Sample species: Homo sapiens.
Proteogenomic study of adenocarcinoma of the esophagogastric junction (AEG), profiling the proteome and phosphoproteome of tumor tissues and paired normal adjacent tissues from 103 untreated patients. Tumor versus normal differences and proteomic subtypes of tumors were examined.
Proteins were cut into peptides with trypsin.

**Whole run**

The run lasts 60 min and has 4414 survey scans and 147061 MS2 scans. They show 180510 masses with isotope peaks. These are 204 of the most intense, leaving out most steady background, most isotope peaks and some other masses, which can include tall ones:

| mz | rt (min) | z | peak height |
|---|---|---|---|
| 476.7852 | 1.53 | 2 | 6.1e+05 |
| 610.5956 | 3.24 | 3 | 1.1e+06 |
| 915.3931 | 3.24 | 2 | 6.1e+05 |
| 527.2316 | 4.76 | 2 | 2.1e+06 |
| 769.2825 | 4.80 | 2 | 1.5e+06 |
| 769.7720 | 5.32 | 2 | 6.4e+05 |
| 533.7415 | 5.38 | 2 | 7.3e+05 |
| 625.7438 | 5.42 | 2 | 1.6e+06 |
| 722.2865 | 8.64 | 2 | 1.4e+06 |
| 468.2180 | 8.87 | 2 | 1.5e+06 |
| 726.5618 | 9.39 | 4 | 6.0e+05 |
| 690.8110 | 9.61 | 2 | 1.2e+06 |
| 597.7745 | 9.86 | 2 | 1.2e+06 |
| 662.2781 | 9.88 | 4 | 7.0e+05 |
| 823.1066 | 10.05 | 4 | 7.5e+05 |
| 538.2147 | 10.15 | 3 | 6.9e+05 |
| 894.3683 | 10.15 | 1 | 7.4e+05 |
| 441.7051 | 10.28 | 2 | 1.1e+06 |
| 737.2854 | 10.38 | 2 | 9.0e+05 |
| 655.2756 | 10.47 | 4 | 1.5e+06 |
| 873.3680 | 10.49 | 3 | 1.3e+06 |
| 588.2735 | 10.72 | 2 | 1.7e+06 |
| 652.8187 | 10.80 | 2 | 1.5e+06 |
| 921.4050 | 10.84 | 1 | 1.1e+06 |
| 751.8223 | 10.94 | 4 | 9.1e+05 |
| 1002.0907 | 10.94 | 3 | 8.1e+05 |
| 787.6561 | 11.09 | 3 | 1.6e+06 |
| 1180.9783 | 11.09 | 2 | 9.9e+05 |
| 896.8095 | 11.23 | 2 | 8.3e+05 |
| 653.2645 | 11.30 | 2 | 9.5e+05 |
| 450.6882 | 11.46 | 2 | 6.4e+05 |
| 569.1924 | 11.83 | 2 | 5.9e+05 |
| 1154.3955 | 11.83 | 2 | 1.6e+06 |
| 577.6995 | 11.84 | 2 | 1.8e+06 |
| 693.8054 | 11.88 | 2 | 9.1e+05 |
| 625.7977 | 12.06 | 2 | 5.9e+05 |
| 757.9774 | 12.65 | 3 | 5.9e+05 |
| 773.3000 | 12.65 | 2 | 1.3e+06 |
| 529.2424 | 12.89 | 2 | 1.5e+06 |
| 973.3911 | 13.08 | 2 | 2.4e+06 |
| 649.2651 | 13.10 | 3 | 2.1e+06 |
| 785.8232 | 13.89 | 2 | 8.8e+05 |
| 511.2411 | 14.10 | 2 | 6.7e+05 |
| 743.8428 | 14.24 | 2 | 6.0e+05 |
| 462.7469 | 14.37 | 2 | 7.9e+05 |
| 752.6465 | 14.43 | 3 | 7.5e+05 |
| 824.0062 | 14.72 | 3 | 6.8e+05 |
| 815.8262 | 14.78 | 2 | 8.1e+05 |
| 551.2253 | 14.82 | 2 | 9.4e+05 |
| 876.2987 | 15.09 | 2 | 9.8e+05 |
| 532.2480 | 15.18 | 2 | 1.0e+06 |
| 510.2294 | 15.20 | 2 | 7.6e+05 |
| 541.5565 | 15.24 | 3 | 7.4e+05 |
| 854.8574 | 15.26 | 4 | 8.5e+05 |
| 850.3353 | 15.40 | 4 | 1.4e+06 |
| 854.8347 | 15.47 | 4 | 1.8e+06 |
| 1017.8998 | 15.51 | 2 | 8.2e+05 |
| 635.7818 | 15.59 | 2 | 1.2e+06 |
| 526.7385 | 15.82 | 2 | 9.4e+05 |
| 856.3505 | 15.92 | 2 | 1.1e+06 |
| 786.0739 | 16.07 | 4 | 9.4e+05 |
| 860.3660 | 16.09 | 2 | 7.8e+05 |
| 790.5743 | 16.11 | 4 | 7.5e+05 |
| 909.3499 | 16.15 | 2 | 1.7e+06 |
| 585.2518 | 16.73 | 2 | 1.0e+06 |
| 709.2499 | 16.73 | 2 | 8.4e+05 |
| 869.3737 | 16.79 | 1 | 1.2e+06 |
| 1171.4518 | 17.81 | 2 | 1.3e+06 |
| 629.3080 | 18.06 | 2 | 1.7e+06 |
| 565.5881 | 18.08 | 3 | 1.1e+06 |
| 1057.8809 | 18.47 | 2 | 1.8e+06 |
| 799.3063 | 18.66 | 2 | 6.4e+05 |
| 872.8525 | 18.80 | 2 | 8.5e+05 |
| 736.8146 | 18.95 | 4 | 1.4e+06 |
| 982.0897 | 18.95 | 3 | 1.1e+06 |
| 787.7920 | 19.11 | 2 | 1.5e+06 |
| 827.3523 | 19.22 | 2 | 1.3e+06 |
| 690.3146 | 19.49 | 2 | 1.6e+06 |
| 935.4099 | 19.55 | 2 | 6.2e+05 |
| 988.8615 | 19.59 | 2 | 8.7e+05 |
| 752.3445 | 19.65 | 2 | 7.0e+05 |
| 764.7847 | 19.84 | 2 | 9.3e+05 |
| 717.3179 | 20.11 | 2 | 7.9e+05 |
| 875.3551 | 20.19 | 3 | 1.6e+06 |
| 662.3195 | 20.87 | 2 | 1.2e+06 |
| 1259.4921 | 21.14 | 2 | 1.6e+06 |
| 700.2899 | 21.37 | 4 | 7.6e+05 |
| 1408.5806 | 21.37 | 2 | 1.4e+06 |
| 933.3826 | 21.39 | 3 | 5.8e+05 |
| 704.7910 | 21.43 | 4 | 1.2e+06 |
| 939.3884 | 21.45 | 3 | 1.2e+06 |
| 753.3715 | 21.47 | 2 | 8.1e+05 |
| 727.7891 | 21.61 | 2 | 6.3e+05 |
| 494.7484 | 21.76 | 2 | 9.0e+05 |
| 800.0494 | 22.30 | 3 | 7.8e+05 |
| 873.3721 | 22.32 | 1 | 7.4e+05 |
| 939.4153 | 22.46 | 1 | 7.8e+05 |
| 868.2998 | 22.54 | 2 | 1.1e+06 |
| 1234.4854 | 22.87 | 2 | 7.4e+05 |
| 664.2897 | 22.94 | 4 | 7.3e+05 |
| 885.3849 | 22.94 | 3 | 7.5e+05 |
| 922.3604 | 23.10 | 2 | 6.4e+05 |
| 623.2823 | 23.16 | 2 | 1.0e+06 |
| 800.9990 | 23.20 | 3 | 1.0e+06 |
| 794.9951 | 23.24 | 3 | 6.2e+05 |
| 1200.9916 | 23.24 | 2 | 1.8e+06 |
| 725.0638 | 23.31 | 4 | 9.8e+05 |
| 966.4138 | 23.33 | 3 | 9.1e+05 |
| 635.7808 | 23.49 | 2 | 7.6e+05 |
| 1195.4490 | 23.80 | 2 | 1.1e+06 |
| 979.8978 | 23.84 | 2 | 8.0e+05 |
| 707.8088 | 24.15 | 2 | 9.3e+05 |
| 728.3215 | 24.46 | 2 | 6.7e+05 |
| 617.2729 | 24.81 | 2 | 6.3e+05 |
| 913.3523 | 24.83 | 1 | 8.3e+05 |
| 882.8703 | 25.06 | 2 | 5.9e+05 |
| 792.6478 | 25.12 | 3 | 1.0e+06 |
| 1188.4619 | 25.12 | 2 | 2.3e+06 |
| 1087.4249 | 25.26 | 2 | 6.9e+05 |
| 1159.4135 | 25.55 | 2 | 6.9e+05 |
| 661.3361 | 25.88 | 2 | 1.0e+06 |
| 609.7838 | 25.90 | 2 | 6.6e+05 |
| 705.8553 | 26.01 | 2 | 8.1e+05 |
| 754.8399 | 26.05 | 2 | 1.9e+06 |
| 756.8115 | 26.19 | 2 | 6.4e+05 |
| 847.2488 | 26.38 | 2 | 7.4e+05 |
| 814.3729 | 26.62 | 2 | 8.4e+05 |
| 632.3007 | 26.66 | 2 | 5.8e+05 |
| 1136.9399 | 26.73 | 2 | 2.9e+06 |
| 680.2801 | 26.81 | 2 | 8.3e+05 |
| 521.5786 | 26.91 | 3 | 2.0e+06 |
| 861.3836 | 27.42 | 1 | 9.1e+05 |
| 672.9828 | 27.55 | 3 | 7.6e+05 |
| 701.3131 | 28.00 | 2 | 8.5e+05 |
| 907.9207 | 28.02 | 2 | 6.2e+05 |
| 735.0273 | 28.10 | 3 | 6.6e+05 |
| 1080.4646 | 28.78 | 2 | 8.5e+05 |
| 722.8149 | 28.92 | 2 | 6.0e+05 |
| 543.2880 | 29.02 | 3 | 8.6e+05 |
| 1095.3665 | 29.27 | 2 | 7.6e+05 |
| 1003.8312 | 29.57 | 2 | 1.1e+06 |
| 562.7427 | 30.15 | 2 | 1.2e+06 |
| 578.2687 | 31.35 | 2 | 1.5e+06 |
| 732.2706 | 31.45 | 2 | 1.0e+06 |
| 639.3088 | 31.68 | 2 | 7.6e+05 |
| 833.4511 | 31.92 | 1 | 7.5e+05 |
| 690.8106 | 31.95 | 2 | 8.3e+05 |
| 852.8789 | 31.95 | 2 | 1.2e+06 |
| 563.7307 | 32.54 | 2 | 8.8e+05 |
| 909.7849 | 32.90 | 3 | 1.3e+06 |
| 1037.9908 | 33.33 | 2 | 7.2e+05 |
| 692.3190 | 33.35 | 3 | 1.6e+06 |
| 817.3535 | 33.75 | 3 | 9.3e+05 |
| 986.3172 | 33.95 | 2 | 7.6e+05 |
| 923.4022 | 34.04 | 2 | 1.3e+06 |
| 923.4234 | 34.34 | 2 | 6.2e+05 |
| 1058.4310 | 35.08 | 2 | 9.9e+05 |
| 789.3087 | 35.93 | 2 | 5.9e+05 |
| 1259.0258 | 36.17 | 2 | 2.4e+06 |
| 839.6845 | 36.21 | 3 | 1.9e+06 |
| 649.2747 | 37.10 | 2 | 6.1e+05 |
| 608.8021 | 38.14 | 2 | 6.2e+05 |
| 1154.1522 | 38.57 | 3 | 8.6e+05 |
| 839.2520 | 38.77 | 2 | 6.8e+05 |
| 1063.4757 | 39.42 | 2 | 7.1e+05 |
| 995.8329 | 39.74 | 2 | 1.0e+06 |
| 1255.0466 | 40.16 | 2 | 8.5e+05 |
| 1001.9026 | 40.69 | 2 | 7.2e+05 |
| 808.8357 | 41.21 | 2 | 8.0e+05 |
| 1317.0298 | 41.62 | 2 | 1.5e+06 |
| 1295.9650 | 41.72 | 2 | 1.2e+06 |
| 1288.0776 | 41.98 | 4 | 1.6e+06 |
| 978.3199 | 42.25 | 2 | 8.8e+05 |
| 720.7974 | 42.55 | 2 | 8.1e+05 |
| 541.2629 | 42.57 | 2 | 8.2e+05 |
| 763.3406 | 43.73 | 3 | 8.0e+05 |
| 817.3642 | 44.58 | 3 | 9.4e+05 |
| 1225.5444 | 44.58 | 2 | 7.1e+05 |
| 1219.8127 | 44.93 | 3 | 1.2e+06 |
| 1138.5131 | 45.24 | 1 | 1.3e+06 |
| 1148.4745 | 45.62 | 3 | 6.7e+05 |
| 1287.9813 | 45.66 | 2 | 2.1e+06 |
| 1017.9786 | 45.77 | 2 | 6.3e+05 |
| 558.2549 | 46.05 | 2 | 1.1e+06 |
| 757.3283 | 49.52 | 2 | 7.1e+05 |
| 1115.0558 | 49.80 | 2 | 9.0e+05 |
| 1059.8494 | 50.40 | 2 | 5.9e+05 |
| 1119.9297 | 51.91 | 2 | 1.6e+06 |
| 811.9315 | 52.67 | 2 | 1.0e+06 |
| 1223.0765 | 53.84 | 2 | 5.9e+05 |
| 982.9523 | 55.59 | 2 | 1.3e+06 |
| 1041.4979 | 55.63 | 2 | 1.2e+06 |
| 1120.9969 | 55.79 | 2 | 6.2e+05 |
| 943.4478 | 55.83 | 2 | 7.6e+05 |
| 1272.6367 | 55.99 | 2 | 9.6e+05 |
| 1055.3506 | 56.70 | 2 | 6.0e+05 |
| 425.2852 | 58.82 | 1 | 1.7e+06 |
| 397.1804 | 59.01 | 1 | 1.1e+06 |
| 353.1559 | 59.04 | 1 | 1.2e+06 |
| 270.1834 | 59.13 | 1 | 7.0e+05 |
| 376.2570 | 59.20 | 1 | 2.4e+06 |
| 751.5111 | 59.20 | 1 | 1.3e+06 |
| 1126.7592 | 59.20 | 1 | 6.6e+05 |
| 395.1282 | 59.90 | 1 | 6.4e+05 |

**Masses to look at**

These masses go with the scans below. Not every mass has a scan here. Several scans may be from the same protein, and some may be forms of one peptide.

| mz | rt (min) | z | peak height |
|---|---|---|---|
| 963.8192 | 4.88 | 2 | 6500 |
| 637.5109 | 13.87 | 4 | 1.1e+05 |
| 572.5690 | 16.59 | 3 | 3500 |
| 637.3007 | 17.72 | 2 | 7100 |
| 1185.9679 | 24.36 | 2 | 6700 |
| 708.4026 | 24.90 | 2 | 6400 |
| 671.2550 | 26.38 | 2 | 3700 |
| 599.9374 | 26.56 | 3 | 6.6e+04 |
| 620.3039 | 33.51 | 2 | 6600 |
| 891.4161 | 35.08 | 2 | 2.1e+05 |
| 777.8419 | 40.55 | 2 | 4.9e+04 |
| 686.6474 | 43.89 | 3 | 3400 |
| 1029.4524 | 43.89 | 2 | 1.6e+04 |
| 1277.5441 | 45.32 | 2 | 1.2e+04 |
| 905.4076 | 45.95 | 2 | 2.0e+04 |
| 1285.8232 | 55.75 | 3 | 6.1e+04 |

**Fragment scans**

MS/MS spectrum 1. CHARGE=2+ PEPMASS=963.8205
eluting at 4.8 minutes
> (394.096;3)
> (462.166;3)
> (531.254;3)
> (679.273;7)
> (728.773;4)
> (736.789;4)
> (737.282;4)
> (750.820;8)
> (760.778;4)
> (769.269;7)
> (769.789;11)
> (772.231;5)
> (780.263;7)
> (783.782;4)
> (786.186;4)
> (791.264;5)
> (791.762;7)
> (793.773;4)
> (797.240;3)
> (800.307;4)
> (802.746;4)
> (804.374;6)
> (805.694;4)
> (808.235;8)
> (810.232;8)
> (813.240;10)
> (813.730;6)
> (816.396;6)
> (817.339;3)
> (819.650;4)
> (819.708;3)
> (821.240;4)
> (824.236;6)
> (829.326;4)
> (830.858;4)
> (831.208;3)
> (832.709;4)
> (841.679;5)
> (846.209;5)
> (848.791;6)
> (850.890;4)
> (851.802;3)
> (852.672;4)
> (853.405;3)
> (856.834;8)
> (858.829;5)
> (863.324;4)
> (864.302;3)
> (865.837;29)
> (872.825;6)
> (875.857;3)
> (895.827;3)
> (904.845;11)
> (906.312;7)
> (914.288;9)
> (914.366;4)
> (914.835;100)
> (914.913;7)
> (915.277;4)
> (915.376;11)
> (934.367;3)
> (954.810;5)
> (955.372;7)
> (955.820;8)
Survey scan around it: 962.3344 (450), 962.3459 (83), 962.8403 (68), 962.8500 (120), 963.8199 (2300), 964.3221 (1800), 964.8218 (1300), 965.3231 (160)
Peptide candidates:
1. DDGS[+79.9663]DRDS[+79.9663]DREQDEK (prob. 90%)
Source protein: Translocation protein SEC63 homolog (SEC63, Q9UGP8)
Fragment ions: {"y10 2+": 679.273, "y11 2+": 736.789, "y6": 804.374, "y13 2+": 848.791, "y14 2+": 906.312, "precursor-H3PO4 2+": 914.835, "precursor-H2O 2+": 954.810}

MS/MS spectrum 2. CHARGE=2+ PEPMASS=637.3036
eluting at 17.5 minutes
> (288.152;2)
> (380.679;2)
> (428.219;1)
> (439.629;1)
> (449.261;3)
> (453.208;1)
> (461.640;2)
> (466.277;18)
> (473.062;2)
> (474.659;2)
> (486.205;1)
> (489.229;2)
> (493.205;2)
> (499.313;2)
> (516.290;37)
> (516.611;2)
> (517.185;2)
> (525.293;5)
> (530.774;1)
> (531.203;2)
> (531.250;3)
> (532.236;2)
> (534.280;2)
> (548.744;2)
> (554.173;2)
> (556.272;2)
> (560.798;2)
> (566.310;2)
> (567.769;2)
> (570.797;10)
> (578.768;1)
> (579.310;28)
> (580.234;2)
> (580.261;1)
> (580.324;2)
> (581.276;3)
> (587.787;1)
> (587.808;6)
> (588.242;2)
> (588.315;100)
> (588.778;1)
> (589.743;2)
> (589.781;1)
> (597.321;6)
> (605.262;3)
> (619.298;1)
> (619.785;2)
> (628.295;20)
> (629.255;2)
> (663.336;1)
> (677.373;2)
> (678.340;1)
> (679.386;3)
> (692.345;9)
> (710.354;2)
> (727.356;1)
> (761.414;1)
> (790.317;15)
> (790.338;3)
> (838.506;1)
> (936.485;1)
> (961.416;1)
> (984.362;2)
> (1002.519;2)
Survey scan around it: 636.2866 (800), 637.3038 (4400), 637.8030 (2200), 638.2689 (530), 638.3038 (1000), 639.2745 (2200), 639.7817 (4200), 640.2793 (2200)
Peptide candidates: none found

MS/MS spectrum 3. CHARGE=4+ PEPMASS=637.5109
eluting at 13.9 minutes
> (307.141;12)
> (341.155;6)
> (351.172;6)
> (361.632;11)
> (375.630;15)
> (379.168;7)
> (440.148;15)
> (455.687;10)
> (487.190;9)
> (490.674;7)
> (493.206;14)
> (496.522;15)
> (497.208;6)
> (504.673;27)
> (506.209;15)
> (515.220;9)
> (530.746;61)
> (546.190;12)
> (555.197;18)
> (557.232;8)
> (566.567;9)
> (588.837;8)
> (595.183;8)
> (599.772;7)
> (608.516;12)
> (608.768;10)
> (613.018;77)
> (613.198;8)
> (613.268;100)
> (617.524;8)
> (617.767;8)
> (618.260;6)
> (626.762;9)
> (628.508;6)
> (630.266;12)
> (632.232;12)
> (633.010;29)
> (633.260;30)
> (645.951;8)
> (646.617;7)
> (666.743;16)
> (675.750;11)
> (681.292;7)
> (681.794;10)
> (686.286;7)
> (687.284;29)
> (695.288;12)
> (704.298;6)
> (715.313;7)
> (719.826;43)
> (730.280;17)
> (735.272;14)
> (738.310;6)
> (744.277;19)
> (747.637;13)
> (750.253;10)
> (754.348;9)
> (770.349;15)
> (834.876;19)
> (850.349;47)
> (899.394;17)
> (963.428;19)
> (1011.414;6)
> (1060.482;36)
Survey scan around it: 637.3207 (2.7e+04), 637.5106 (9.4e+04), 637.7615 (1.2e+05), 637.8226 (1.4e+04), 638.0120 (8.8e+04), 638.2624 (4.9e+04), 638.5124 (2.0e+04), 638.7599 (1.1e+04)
Peptide candidates:
1. RDS[+79.9663]SSHEETPGSHPLYGHGEC[+57.0215]K (prob. 80%)
2. RDSS[+79.9663]SHEETPGSHPLYGHGEC[+57.0215]K (prob. 15%)
Source protein: Forkhead box protein P4 (FOXP4, Q8IVH2)
Fragment ions for the first candidate: {"y2": 307.141, "b3-H3PO4": 341.155, "b6 2+": 375.630, "internal-PGSH": 379.168, "b7 2+": 440.148, "b8-H3PO4 2+": 455.687, "y4": 493.206, "b13 3+": 496.522, "b8 2+": 504.673, "b9-H3PO4 2+": 506.209, "b5-H3PO4": 515.220, "y9 2+": 530.746, "b9-H2O 2+": 546.190, "b9 2+": 555.197, "b15 3+": 566.567, "b5-H2O": 595.183, "precursor-H3PO4 4+": 613.018, "b5": 613.198, "precursor-H3PO4 4+ iso1": 613.268, "b12-H3PO4 2+": 626.762, "y5": 630.266, "b11 2+": 632.232, "precursor-H2O 4+": 633.010, "precursor-NH3 4+": 633.260, "b12-H2O 2+": 666.743, "b12 2+": 675.750, "y6": 687.284, "b13-H3PO4 2+": 695.288, "y13 2+": 719.826, "b13-H2O 2+": 735.272, "b13 2+": 744.277, "b20 3+": 747.637, "b6": 750.253, "y14 2+": 770.349, "y15 2+": 834.876, "y7": 850.349, "y16 2+": 899.394, "y8": 963.428, "b9-H3PO4": 1011.414, "y9": 1060.482}

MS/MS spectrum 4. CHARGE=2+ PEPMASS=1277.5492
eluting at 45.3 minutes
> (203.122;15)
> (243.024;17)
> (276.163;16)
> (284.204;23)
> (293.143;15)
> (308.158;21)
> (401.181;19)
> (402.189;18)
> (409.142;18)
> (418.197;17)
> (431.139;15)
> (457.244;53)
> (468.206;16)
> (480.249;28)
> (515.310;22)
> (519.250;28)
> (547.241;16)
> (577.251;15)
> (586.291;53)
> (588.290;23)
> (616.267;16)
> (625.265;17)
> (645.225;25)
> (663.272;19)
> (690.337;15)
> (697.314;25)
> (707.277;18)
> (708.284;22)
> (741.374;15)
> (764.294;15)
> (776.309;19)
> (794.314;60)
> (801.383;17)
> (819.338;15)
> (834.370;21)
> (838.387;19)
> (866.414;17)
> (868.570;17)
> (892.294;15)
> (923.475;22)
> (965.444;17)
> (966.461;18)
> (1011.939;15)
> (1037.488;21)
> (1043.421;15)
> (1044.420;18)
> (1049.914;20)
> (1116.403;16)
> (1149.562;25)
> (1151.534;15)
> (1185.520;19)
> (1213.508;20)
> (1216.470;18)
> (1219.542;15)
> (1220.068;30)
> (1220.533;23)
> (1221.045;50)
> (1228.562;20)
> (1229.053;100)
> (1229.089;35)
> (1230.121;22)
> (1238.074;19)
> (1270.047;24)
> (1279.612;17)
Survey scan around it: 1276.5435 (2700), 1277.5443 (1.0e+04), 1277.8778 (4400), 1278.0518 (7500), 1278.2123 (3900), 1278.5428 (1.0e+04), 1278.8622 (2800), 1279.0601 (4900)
Peptide candidates:
1. SSDKFC[+57.0215]S[+79.9663]PISSELAQNHEFYK (prob. 50%)
2. S[+79.9663]SDKFC[+57.0215]SPISSELAQNHEFYK (prob. 30%)
3. SS[+79.9663]DKFC[+57.0215]SPISSELAQNHEFYK (prob. 5%)
Source protein: Forkhead box protein P4 (FOXP4, Q8IVH2)
Fragment ions for the first candidate: {"b4": 418.197, "y3": 457.244, "b5-H2O": 547.241, "y4": 586.291, "b6-H2O": 707.277, "b7-H3PO4": 794.314, "y15-H3PO4 2+": 866.414, "b7": 892.294, "y7": 965.444, "y9": 1149.562, "precursor-H3PO4 2+": 1228.562}

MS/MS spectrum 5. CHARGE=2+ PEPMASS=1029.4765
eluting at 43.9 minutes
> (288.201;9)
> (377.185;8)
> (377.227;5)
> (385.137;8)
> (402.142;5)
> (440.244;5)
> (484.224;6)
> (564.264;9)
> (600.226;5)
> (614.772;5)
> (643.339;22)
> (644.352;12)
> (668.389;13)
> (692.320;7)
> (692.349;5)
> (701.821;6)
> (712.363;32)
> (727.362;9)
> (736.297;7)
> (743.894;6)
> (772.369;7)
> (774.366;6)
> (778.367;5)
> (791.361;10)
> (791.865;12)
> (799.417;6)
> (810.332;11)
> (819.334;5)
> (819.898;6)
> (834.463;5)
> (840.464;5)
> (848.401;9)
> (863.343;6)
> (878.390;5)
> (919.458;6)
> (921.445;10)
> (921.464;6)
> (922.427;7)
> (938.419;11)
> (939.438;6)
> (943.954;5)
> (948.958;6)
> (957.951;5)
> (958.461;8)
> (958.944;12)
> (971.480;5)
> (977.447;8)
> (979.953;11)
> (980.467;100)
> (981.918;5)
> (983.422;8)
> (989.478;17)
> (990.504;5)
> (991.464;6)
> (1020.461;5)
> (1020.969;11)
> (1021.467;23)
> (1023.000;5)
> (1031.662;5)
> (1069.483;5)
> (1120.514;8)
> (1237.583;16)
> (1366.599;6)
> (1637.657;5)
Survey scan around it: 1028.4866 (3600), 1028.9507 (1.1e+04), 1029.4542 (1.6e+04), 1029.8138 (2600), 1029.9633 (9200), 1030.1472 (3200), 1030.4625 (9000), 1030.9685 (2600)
Peptide candidates:
1. TDFLSQEGLEKS[+79.9663]PEEIR (prob. 99%)
Source protein: Isoform 2 of 3-mercaptopyruvate sulfurtransferase (MPST, P25325-2) (or a close relative)
Fragment ions: {"y2": 288.201, "b5": 564.264, "y5": 643.339, "b6": 692.320, "y6-H3PO4": 712.363, "b14-H3PO4 2+": 772.369, "y13 2+": 791.361, "y13 2+ iso1": 791.865, "y6": 810.332, "y7-H3PO4": 840.464, "b8": 878.390, "y15 2+": 921.445, "y7": 938.419, "precursor-H3PO4 2+": 980.467, "b9": 991.464, "precursor-H2O 2+": 1020.461, "precursor-NH3 2+": 1020.969, "precursor-NH3 2+ iso1": 1021.467, "b10": 1120.514, "y10": 1237.583, "y11": 1366.599}

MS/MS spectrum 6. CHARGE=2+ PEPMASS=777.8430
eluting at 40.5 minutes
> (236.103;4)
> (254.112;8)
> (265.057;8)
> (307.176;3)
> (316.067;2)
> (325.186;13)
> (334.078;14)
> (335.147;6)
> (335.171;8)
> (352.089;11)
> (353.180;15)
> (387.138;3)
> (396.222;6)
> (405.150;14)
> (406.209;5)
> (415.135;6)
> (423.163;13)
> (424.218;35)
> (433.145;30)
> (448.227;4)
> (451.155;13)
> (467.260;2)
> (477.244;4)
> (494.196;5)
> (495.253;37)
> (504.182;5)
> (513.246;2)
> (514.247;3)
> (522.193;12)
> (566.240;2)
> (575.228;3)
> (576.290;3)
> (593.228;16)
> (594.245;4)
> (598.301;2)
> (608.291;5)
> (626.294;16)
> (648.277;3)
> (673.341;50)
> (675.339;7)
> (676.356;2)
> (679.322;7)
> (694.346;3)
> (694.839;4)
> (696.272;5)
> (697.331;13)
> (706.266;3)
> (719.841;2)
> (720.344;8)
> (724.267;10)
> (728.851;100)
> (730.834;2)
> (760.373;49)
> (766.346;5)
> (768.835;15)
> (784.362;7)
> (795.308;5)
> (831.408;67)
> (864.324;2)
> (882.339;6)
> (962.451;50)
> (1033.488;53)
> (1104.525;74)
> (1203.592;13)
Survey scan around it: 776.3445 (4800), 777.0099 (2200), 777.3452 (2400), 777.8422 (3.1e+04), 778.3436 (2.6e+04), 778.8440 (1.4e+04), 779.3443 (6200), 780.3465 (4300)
Peptide candidates:
1. S[+79.9663]PSVAAMASPQLC[+57.0215]R (prob. 98%)
Source protein: Isoform 2 of 3-mercaptopyruvate sulfurtransferase (MPST, P25325-2)
Fragment ions: {"b3-H3PO4": 254.112, "b2": 265.057, "b3-H2O": 334.078, "y2": 335.147, "b3": 352.089, "b4-H3PO4": 353.180, "a4": 423.163, "b5-H3PO4": 424.218, "b4-H2O": 433.145, "y3": 448.227, "b4": 451.155, "a5": 494.196, "b6-H3PO4": 495.253, "b5-H2O": 504.182, "b5": 522.193, "y4": 576.290, "b6": 593.228, "b7-H3PO4": 626.294, "y5": 673.341, "y13 2+": 694.346, "a7": 696.272, "b8-H3PO4": 697.331, "b7-H2O": 706.266, "b7": 724.267, "precursor-H3PO4 2+": 728.851, "y6": 760.373, "precursor-H2O 2+": 768.835, "b9-H3PO4": 784.362, "b8": 795.308, "y7": 831.408, "b9-H2O": 864.324, "b9": 882.339, "y8": 962.451, "y9": 1033.488, "y10": 1104.525, "y11": 1203.592}

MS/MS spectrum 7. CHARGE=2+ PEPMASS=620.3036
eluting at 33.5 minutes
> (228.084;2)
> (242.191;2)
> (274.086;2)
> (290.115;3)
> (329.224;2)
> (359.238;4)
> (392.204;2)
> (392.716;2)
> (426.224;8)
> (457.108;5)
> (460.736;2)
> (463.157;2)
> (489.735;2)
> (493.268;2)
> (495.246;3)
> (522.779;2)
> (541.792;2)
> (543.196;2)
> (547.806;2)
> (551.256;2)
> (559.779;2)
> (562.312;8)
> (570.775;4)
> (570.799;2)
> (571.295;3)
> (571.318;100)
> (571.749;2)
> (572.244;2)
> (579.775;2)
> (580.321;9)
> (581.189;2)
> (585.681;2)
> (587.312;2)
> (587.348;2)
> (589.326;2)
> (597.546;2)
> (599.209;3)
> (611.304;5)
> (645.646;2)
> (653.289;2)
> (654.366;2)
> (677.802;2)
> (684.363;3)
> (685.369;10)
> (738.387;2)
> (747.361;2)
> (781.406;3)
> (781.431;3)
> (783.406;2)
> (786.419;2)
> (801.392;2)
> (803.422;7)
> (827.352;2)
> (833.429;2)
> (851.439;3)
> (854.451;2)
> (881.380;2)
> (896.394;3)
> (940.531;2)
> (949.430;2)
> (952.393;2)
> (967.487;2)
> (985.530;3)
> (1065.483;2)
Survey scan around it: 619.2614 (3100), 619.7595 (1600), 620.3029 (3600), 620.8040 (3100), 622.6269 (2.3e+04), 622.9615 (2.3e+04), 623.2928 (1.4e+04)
Peptide candidates:
1. RLS[+79.9663]SEVEALR (prob. 95%)
Source protein: Desmoplakin (DSP, P15924)
Fragment ions: {"y3": 359.238, "b7-H3PO4 2+": 392.204, "y9-H3PO4 2+": 493.268, "precursor-H3PO4 2+": 571.318, "y5": 587.348, "precursor-H2O 2+": 611.304, "y7": 803.422, "b7": 881.380, "y9-H3PO4": 985.530, "b9": 1065.483}

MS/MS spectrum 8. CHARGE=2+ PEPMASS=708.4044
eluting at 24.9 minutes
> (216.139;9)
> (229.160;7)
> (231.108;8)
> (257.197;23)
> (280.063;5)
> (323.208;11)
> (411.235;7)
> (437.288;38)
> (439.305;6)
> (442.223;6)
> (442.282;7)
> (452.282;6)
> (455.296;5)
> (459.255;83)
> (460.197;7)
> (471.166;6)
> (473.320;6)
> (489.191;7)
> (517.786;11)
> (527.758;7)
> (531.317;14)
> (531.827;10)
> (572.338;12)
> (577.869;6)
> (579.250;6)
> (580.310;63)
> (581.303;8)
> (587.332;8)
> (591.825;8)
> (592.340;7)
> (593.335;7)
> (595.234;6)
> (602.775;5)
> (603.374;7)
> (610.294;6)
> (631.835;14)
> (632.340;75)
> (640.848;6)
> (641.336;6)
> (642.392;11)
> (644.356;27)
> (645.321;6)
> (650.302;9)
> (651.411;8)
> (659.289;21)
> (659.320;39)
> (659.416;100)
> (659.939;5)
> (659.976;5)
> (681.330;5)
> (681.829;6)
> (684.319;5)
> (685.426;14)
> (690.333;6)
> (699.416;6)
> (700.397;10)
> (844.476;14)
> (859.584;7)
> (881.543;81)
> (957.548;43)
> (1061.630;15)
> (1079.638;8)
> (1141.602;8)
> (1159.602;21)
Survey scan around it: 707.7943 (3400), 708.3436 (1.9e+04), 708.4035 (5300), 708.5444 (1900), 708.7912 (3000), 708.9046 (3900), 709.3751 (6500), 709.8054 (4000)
Peptide candidates:
1. KKPT[+79.9663]PVLLPQSK (prob. 99%)
Source protein: Translocation protein SEC63 homolog (SEC63, Q9UGP8)
Fragment ions: {"y2-H2O": 216.139, "b2": 257.197, "b4-H3PO4": 437.288, "y4-NH3": 442.223, "y4": 459.255, "y10-H3PO4 2+": 531.317, "y5": 572.338, "y10 2+": 580.310, "b10 2+": 591.825, "y11 2+": 644.356, "precursor-H3PO4 2+": 659.416, "y6": 685.426, "b7": 844.476, "b8-H3PO4": 859.584, "y8": 881.543, "b8": 957.548, "y10-H3PO4": 1061.630, "y10-H2O": 1141.602, "y10": 1159.602}

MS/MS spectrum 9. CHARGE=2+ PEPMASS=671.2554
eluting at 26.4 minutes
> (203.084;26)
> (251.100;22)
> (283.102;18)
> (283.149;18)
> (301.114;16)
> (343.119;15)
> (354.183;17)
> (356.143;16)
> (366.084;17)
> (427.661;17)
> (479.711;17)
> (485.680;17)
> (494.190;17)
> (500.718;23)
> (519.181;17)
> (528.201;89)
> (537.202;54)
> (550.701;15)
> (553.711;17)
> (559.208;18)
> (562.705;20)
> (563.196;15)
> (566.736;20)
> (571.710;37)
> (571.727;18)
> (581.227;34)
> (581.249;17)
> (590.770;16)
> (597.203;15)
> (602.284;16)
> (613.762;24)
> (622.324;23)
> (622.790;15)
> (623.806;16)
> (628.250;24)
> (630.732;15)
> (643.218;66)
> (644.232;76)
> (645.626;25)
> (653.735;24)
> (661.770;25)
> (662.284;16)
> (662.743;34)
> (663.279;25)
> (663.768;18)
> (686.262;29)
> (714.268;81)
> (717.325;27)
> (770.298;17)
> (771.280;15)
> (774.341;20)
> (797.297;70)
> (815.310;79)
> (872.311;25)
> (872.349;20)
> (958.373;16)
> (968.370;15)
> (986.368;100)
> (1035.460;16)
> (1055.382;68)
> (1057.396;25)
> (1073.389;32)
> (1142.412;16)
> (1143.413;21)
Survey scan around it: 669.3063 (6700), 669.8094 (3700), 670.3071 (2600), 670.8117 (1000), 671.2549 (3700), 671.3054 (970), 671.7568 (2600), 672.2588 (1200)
Peptide candidates:
1. RGS[+79.9663]FDATGNSSY (prob. 99%)
Source protein: Desmoplakin (DSP, P15924)
Fragment ions: {"y2-H2O": 251.100, "b3-H3PO4": 283.149, "y3": 356.143, "b8-H2O 2+": 427.661, "b4": 528.201, "b10 2+": 537.202, "b11-H2O 2+": 571.710, "y6": 628.250, "b5": 643.218, "precursor-NH3 2+": 662.743, "a6": 686.262, "b6": 714.268, "b7-H3PO4": 717.325, "b8-H3PO4": 774.341, "b7-H2O": 797.297, "b7": 815.310, "b8": 872.311, "a9": 958.373, "b9-H2O": 968.370, "b9": 986.368, "b10-H2O": 1055.382, "b10": 1073.389, "b11-H2O": 1142.412, "b11-NH3": 1143.413}

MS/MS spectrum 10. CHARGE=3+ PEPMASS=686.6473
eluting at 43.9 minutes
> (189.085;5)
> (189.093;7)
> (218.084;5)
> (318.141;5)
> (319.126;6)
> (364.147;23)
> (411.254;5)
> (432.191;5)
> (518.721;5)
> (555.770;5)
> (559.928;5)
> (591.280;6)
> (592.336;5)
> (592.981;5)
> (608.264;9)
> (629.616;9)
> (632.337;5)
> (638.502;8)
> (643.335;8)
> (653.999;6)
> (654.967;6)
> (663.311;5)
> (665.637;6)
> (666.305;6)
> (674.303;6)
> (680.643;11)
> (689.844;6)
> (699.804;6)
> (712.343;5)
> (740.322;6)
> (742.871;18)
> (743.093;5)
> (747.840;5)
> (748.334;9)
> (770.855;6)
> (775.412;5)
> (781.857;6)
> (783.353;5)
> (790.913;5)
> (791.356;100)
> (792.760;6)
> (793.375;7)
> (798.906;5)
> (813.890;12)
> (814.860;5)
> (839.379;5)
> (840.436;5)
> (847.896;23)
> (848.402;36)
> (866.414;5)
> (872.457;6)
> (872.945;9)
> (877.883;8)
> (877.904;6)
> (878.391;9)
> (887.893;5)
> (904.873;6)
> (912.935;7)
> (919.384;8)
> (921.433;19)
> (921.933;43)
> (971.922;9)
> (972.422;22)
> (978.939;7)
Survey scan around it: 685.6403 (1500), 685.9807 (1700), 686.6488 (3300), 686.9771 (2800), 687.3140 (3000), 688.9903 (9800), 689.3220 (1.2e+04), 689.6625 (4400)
Same neutral mass as scan 5, in a different charge state and at about the same time. Recurring here: that scan's y5, y13 2+ and y15 2+.
Peptide candidates:
1. TDFLSQEGLEKS[+79.9663]PEEIR (prob. 90%)
Source protein: Isoform 2 of 3-mercaptopyruvate sulfurtransferase (MPST, P25325-2) (or a close relative)
Fragment ions: {"a2": 189.085, "b3": 364.147, "y5": 643.335, "b6-H2O": 674.303, "precursor-H2O 3+": 680.643, "y12 2+": 747.840, "y13 2+": 791.356, "y14-H3PO4 2+": 798.906, "y14-NH3 2+": 839.379, "y14 2+": 847.896, "y14 2+ iso1": 848.402, "y15 2+": 921.433, "y16 2+": 978.939}

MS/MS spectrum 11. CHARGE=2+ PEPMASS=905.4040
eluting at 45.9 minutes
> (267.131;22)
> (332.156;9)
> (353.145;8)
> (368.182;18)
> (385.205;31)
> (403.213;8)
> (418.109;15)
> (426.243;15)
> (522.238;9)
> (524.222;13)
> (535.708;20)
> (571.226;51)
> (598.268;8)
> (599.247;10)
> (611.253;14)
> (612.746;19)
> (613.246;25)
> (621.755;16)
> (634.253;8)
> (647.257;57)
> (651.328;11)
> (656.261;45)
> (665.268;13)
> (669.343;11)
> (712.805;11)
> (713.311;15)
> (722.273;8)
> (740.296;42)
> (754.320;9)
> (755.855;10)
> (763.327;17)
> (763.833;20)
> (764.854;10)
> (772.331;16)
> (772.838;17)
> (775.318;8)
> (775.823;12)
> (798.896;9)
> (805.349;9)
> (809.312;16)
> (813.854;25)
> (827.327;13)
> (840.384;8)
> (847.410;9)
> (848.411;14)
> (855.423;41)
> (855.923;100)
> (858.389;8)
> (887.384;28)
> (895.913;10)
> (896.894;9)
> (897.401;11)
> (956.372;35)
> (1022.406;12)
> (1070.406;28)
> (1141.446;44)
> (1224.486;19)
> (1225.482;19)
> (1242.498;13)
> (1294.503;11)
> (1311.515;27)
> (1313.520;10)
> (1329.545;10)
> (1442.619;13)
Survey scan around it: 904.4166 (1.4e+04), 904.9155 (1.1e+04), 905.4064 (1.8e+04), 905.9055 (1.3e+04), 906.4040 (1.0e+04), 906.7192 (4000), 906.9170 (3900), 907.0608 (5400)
Peptide candidates:
1. RS[+79.9663]SLSESENATSLTTF (prob. 55%)
2. RSS[+79.9663]LSESENATSLTTF (prob. 40%)
Source protein: C-X-C chemokine receptor type 5 (CXCR5, P32302)
Fragment ions for the first candidate: {"y2": 267.131, "y3": 368.182, "b4-H3PO4": 426.243, "b10-H3PO4 2+": 522.238, "b4": 524.222, "b9 2+": 535.708, "b10 2+": 571.226, "b5": 611.253, "b11-H2O 2+": 612.746, "b11-NH3 2+": 613.246, "b11 2+": 621.755, "y6-H2O": 651.328, "b12-H2O 2+": 656.261, "b12 2+": 665.268, "y6": 669.343, "b13-H2O 2+": 712.805, "b13-H2O 2+ iso1": 713.311, "b6-H2O": 722.273, "b6": 740.296, "b14-H2O 2+": 763.327, "b14-NH3 2+": 763.833, "b14 2+": 772.331, "b14 2+ iso1": 772.838, "b7-H2O": 809.312, "b15-H2O 2+": 813.854, "b7": 827.327, "b8-H3PO4": 858.389, "precursor-NH3 2+": 896.894, "precursor-NH3 2+ iso1": 897.401, "b8": 956.372, "b9": 1070.406, "b10": 1141.446, "b11-H2O": 1224.486, "b11-NH3": 1225.482, "b11": 1242.498, "b12-H2O": 1311.515, "b12": 1329.545, "b13": 1442.619}

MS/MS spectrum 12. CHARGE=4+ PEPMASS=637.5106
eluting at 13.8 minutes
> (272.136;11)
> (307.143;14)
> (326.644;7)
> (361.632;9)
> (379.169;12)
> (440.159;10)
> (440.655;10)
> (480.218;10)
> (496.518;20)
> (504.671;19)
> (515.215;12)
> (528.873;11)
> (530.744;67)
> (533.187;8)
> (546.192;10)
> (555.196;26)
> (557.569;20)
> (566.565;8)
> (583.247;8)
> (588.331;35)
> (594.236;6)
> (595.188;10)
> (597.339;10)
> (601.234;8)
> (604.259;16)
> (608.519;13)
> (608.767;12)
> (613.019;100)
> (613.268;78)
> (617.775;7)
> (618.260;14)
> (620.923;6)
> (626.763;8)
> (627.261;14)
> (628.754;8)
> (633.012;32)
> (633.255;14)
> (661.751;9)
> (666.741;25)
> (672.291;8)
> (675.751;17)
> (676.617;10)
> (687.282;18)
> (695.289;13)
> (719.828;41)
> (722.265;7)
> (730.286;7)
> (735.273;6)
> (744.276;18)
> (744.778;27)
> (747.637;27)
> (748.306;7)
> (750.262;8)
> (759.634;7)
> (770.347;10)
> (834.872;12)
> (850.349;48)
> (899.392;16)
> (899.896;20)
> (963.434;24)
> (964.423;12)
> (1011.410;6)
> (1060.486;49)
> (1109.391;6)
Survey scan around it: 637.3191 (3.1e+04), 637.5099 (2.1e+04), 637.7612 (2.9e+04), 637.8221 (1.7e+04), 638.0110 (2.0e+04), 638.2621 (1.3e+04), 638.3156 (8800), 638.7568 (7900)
Peptide candidates:
1. RDS[+79.9663]SSHEETPGSHPLYGHGEC[+57.0215]K (prob. 55%)
2. RDSS[+79.9663]SHEETPGSHPLYGHGEC[+57.0215]K (prob. 25%)
3. RDSSS[+79.9663]HEETPGSHPLYGHGEC[+57.0215]K (prob. 15%)
Source protein: Forkhead box protein P4 (FOXP4, Q8IVH2)
Fragment ions for the first candidate: {"b2": 272.136, "y2": 307.143, "b6-H3PO4 2+": 326.644, "internal-PGSH": 379.169, "b7 2+": 440.159, "y13 3+": 480.218, "b13 3+": 496.518, "b8 2+": 504.671, "b5-H3PO4": 515.215, "b14 3+": 528.873, "y9 2+": 530.744, "b9-H2O 2+": 546.192, "b9 2+": 555.196, "b15 3+": 566.565, "b11-H3PO4 2+": 583.247, "b5-H2O": 595.188, "precursor-H3PO4 4+": 613.019, "precursor-H3PO4 4+ iso1": 613.268, "b16 3+": 620.923, "b12-H3PO4 2+": 626.763, "precursor-H2O 4+": 633.012, "precursor-NH3 4+": 633.255, "b12-H2O 2+": 666.741, "b12 2+": 675.751, "y6": 687.282, "b13-H3PO4 2+": 695.289, "y13 2+": 719.828, "b13-H2O 2+": 735.273, "b13 2+": 744.276, "b13 2+ iso1": 744.778, "b20 3+": 747.637, "b6": 750.262, "y14 2+": 770.347, "y15 2+": 834.872, "y7": 850.349, "y16 2+": 899.392, "y16 2+ iso1": 899.896, "y8": 963.434, "b9-H3PO4": 1011.410, "y9": 1060.486, "b9": 1109.391}

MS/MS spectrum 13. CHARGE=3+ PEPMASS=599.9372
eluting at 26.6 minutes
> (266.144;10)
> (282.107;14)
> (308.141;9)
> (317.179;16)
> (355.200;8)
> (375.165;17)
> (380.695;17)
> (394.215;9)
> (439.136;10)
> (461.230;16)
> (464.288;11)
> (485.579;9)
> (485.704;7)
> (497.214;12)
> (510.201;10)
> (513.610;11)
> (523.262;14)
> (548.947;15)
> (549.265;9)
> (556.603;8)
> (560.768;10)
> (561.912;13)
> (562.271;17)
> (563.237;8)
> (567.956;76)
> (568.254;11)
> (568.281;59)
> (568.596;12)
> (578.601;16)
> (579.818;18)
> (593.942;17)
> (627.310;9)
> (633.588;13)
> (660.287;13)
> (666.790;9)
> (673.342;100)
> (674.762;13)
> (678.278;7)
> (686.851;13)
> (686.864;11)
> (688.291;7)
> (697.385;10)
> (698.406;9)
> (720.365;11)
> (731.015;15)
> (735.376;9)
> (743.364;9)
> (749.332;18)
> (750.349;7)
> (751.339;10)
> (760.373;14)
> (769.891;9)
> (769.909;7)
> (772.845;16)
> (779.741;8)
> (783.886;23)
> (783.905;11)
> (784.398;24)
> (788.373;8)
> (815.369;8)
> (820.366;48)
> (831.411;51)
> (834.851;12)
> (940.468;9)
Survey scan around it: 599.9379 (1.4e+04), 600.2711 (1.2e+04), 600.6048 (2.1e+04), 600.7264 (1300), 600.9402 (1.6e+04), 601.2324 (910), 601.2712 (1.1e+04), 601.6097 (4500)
Against scan 6, the neutral mass is about 243.12 Da heavier. Recurring here: that scan's y5, y6 and y7.
Peptide candidates:
1. ARS[+79.9663]PSVAAM[+15.9949]ASPQLC[+57.0215]R (prob. 80%)
2. ARSPS[+79.9663]VAAM[+15.9949]ASPQLC[+57.0215]R (prob. 10%)
Source protein: Isoform 2 of 3-mercaptopyruvate sulfurtransferase (MPST, P25325-2)
Fragment ions for the first candidate: {"b7 2+": 375.165, "y6 2+": 380.695, "b4-H3PO4": 394.215, "y10 2+": 560.768, "b11 2+": 563.237, "precursor-H2O 3+": 593.942, "b6-H2O": 660.287, "b13-H2O 2+": 666.790, "y5": 673.342, "b7": 749.332, "y6": 760.373, "b8": 820.366, "y7": 831.411, "b10-H3PO4": 940.468}

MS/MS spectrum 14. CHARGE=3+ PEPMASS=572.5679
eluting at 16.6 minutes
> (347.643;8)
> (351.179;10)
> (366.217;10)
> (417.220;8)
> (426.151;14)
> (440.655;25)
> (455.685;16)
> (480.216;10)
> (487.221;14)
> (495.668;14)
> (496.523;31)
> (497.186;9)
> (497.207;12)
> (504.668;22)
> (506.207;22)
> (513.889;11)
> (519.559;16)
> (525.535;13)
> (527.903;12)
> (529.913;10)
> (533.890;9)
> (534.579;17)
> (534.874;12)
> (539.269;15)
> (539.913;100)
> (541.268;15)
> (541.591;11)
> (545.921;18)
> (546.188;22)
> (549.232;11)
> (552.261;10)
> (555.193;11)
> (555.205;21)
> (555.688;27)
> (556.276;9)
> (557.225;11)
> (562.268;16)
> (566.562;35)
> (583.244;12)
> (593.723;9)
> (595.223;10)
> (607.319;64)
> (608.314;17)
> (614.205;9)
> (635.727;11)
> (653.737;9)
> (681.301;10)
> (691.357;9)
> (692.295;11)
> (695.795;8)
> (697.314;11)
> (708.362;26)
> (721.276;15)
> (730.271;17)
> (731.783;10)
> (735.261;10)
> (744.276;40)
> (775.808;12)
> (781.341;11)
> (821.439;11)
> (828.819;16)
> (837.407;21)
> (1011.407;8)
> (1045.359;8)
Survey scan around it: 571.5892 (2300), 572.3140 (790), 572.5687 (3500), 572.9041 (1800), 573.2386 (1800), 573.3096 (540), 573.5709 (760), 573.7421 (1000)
Peptide candidates:
1. RDSSS[+79.9663]HEETPGSHPL (prob. 45%)
2. RDSS[+79.9663]SHEETPGSHPL (prob. 30%)
3. RDS[+79.9663]SSHEETPGSHPL (prob. 25%)
Source protein: Forkhead box protein P4 (FOXP4, Q8IVH2)
Fragment ions for the first candidate: {"y3": 366.217, "b8-H3PO4 2+": 455.685, "b8-H2O 2+": 495.668, "b8 2+": 504.668, "b9-H3PO4 2+": 506.207, "precursor-H3PO4 3+": 539.913, "b9-H2O 2+": 546.188, "y10 2+": 552.261, "b9 2+": 555.193, "precursor-H2O 3+": 566.562, "b11-H3PO4 2+": 583.244, "b10-NH3 2+": 595.223, "y6": 607.319, "y7": 708.362, "b13-H2O 2+": 735.261, "b13 2+": 744.276, "y8": 837.407, "b9-H3PO4": 1011.407}

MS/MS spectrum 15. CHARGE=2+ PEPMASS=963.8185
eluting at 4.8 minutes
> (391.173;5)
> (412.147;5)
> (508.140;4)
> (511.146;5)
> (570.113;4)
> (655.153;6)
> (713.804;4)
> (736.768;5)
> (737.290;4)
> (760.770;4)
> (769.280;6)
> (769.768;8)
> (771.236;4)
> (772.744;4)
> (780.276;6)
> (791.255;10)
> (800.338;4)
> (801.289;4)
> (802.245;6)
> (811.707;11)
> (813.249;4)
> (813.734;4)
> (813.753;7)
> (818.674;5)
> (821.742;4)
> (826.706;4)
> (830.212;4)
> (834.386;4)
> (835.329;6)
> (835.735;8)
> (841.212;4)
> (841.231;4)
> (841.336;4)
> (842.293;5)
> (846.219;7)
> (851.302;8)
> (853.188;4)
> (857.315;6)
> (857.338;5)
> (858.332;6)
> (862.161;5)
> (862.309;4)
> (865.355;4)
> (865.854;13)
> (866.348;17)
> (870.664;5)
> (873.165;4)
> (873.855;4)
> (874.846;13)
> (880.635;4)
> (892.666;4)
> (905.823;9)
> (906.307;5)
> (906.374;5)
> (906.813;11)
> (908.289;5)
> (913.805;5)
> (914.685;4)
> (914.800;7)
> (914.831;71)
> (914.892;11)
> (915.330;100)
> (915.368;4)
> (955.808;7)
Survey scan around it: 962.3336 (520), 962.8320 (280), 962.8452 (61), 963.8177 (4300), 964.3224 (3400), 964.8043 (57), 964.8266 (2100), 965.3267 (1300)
Peptide candidates:
1. DDGS[+79.9663]DRDS[+79.9663]DREQDEK (prob. 60%)
Source protein: Translocation protein SEC63 homolog (SEC63, Q9UGP8), if the peptide is right
Fragment ions: {"b5": 570.113, "b7": 841.231, "y14-H3PO4 2+": 857.315, "y14 2+": 906.307, "precursor-H3PO4 2+": 914.831, "precursor-H3PO4 2+ iso1": 915.330}

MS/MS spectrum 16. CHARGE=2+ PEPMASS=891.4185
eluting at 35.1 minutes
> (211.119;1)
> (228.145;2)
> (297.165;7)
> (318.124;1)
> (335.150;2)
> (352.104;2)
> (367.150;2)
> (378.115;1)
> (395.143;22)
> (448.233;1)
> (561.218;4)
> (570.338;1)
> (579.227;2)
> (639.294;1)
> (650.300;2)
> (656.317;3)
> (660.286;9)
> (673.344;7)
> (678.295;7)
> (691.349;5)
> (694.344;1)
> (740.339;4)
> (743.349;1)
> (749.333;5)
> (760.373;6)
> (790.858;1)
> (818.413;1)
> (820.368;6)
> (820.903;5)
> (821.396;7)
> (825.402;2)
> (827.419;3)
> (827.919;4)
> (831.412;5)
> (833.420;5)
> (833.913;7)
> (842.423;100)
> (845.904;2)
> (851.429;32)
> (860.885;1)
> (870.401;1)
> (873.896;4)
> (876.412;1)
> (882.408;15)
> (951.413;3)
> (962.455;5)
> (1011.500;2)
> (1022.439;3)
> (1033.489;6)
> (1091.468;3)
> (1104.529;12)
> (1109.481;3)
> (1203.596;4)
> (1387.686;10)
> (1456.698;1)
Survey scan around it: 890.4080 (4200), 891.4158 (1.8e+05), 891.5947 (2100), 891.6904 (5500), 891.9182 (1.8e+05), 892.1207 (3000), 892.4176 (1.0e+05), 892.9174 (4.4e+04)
Relative to scan 6, the neutral mass is about 227.15 Da heavier. Recurring here: scan 6's y5, y6, y7, y8, y9, y10, y11 and y13 2+. Moved by the same mass: that scan's b3 to 579.227 (b5 here), b4 to 678.295 (b6 here), b5 to 749.333 (b7 here), b6 to 820.368 (b8 here), b7 to 951.413 (b9 here).
Peptide candidates:
1. ARS[+79.9663]PSVAAMASPQLC[+57.0215]R (prob. 99%)
Source protein: Isoform 2 of 3-mercaptopyruvate sulfurtransferase (MPST, P25325-2)
Fragment ions: {"b2-NH3": 211.119, "b2": 228.145, "b3-H3PO4": 297.165, "y2-NH3": 318.124, "y2": 335.150, "a3": 367.150, "b3-NH3": 378.115, "b3": 395.143, "y3": 448.233, "b5-H2O": 561.218, "b5": 579.227, "a6": 650.300, "y5-NH3": 656.317, "b6-H2O": 660.286, "y5": 673.344, "b6": 678.295, "y13 2+": 694.344, "y6-NH3": 743.349, "b7": 749.333, "y6": 760.373, "b8": 820.368, "y7": 831.412, "precursor-H3PO4 2+": 842.423, "precursor-H2O 2+": 882.408, "b9": 951.413, "y8": 962.455, "b11-H3PO4": 1011.500, "b10": 1022.439, "y9": 1033.489, "b11-H2O": 1091.468, "y10": 1104.529, "b11": 1109.481, "y11": 1203.596, "y13": 1387.686, "y14-H3PO4": 1456.698}

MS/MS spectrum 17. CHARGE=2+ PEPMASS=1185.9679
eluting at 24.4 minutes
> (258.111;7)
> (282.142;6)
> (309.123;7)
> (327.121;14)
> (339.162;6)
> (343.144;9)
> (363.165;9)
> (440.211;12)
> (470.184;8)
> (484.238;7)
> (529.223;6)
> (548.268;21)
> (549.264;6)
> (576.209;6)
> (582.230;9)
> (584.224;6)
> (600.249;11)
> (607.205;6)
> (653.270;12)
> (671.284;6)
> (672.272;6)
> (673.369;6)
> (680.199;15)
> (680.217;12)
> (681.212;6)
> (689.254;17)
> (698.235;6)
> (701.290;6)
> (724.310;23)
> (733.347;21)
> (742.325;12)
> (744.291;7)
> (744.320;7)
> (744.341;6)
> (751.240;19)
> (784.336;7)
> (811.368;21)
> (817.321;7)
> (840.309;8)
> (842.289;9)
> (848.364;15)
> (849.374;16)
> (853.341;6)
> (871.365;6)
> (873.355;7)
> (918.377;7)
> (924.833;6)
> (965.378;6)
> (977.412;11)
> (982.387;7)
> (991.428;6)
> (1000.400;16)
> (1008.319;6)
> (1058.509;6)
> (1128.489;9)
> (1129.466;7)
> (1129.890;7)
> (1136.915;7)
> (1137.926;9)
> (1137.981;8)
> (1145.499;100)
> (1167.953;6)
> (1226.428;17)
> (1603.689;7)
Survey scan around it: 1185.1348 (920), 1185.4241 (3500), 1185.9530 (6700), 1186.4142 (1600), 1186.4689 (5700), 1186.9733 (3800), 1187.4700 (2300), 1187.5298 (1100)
Peptide candidates:
1. EQS[+79.9663]IC[+57.0215]AAEEQPAEDGQGETNK (prob. 99%)
Source protein: Translocation protein SEC63 homolog (SEC63, Q9UGP8)
Fragment ions: {"b2": 258.111, "b4-H3PO4": 440.211, "y5": 548.268, "b5-H3PO4": 600.249, "b6-H3PO4": 671.284, "b5-H2O": 680.217, "b5": 698.235, "y7": 733.347, "b7-H3PO4": 742.325, "b6-H2O": 751.240, "b7": 840.309, "y8": 848.364, "y8 iso1": 849.374, "b8-H3PO4": 871.365, "y9": 977.412, "b9-H3PO4": 1000.400, "y11-NH3": 1128.489, "y11": 1145.499, "b10": 1226.428}

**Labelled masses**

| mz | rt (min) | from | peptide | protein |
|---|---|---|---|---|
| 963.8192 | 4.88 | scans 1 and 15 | DDGS[+79.9663]DRDS[+79.9663]DREQDEK | SEC63 |
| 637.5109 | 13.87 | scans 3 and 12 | RDS[+79.9663]SSHEETPGSHPLYGHGEC[+57.0215]K (site uncertain) | FOXP4 |
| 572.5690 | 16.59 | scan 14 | RDSSS[+79.9663]HEETPGSHPL (site uncertain) | FOXP4 |
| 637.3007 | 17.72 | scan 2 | unknown | - |
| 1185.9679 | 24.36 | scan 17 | EQS[+79.9663]IC[+57.0215]AAEEQPAEDGQGETNK | SEC63 |
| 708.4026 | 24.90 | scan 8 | KKPT[+79.9663]PVLLPQSK | SEC63 |
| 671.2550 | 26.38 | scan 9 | RGS[+79.9663]FDATGNSSY | DSP |
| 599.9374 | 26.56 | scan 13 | ARS[+79.9663]PSVAAM[+15.9949]ASPQLC[+57.0215]R (site uncertain) | MPST |
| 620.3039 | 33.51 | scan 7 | RLS[+79.9663]SEVEALR | DSP |
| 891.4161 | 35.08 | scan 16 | ARS[+79.9663]PSVAAMASPQLC[+57.0215]R | MPST |
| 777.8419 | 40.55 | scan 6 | S[+79.9663]PSVAAMASPQLC[+57.0215]R | MPST |
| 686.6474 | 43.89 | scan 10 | TDFLSQEGLEKS[+79.9663]PEEIR | MPST (or a close relative) |
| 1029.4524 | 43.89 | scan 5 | TDFLSQEGLEKS[+79.9663]PEEIR | MPST (or a close relative) |
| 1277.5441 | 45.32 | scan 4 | SSDKFC[+57.0215]S[+79.9663]PISSELAQNHEFYK (site uncertain) | FOXP4 |
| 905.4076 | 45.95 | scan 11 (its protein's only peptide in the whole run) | RS[+79.9663]SLSESENATSLTTF (site uncertain) | CXCR5 (rests on one peptide) |
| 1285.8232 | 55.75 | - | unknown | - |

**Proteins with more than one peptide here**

- Scans 1, 8 and 17: 3 peptides of Translocation protein SEC63 homolog (SEC63, Q9UGP8). These scans cover residues 486-506, 534-545 and 590-604 of its 760 residues. Scan 15 may belong here too.
- Scans 3, 4, 12 and 14: 3 peptides of Forkhead box protein P4 (FOXP4, Q8IVH2). These scans cover residues 289-310 and 442-462 of its 680 residues.
- Scans 5, 6, 10, 13 and 16: 3 peptides of Isoform 2 of 3-mercaptopyruvate sulfurtransferase (MPST, P25325-2). These scans cover residues 13-28 and 234-250 of its 317 residues. 1 of the peptides could also come from a close relative.
- Scans 7 and 9: 2 peptides of Desmoplakin (DSP, P15924). These scans cover residues 1656-1665 and 2847-2858 of its 2871 residues.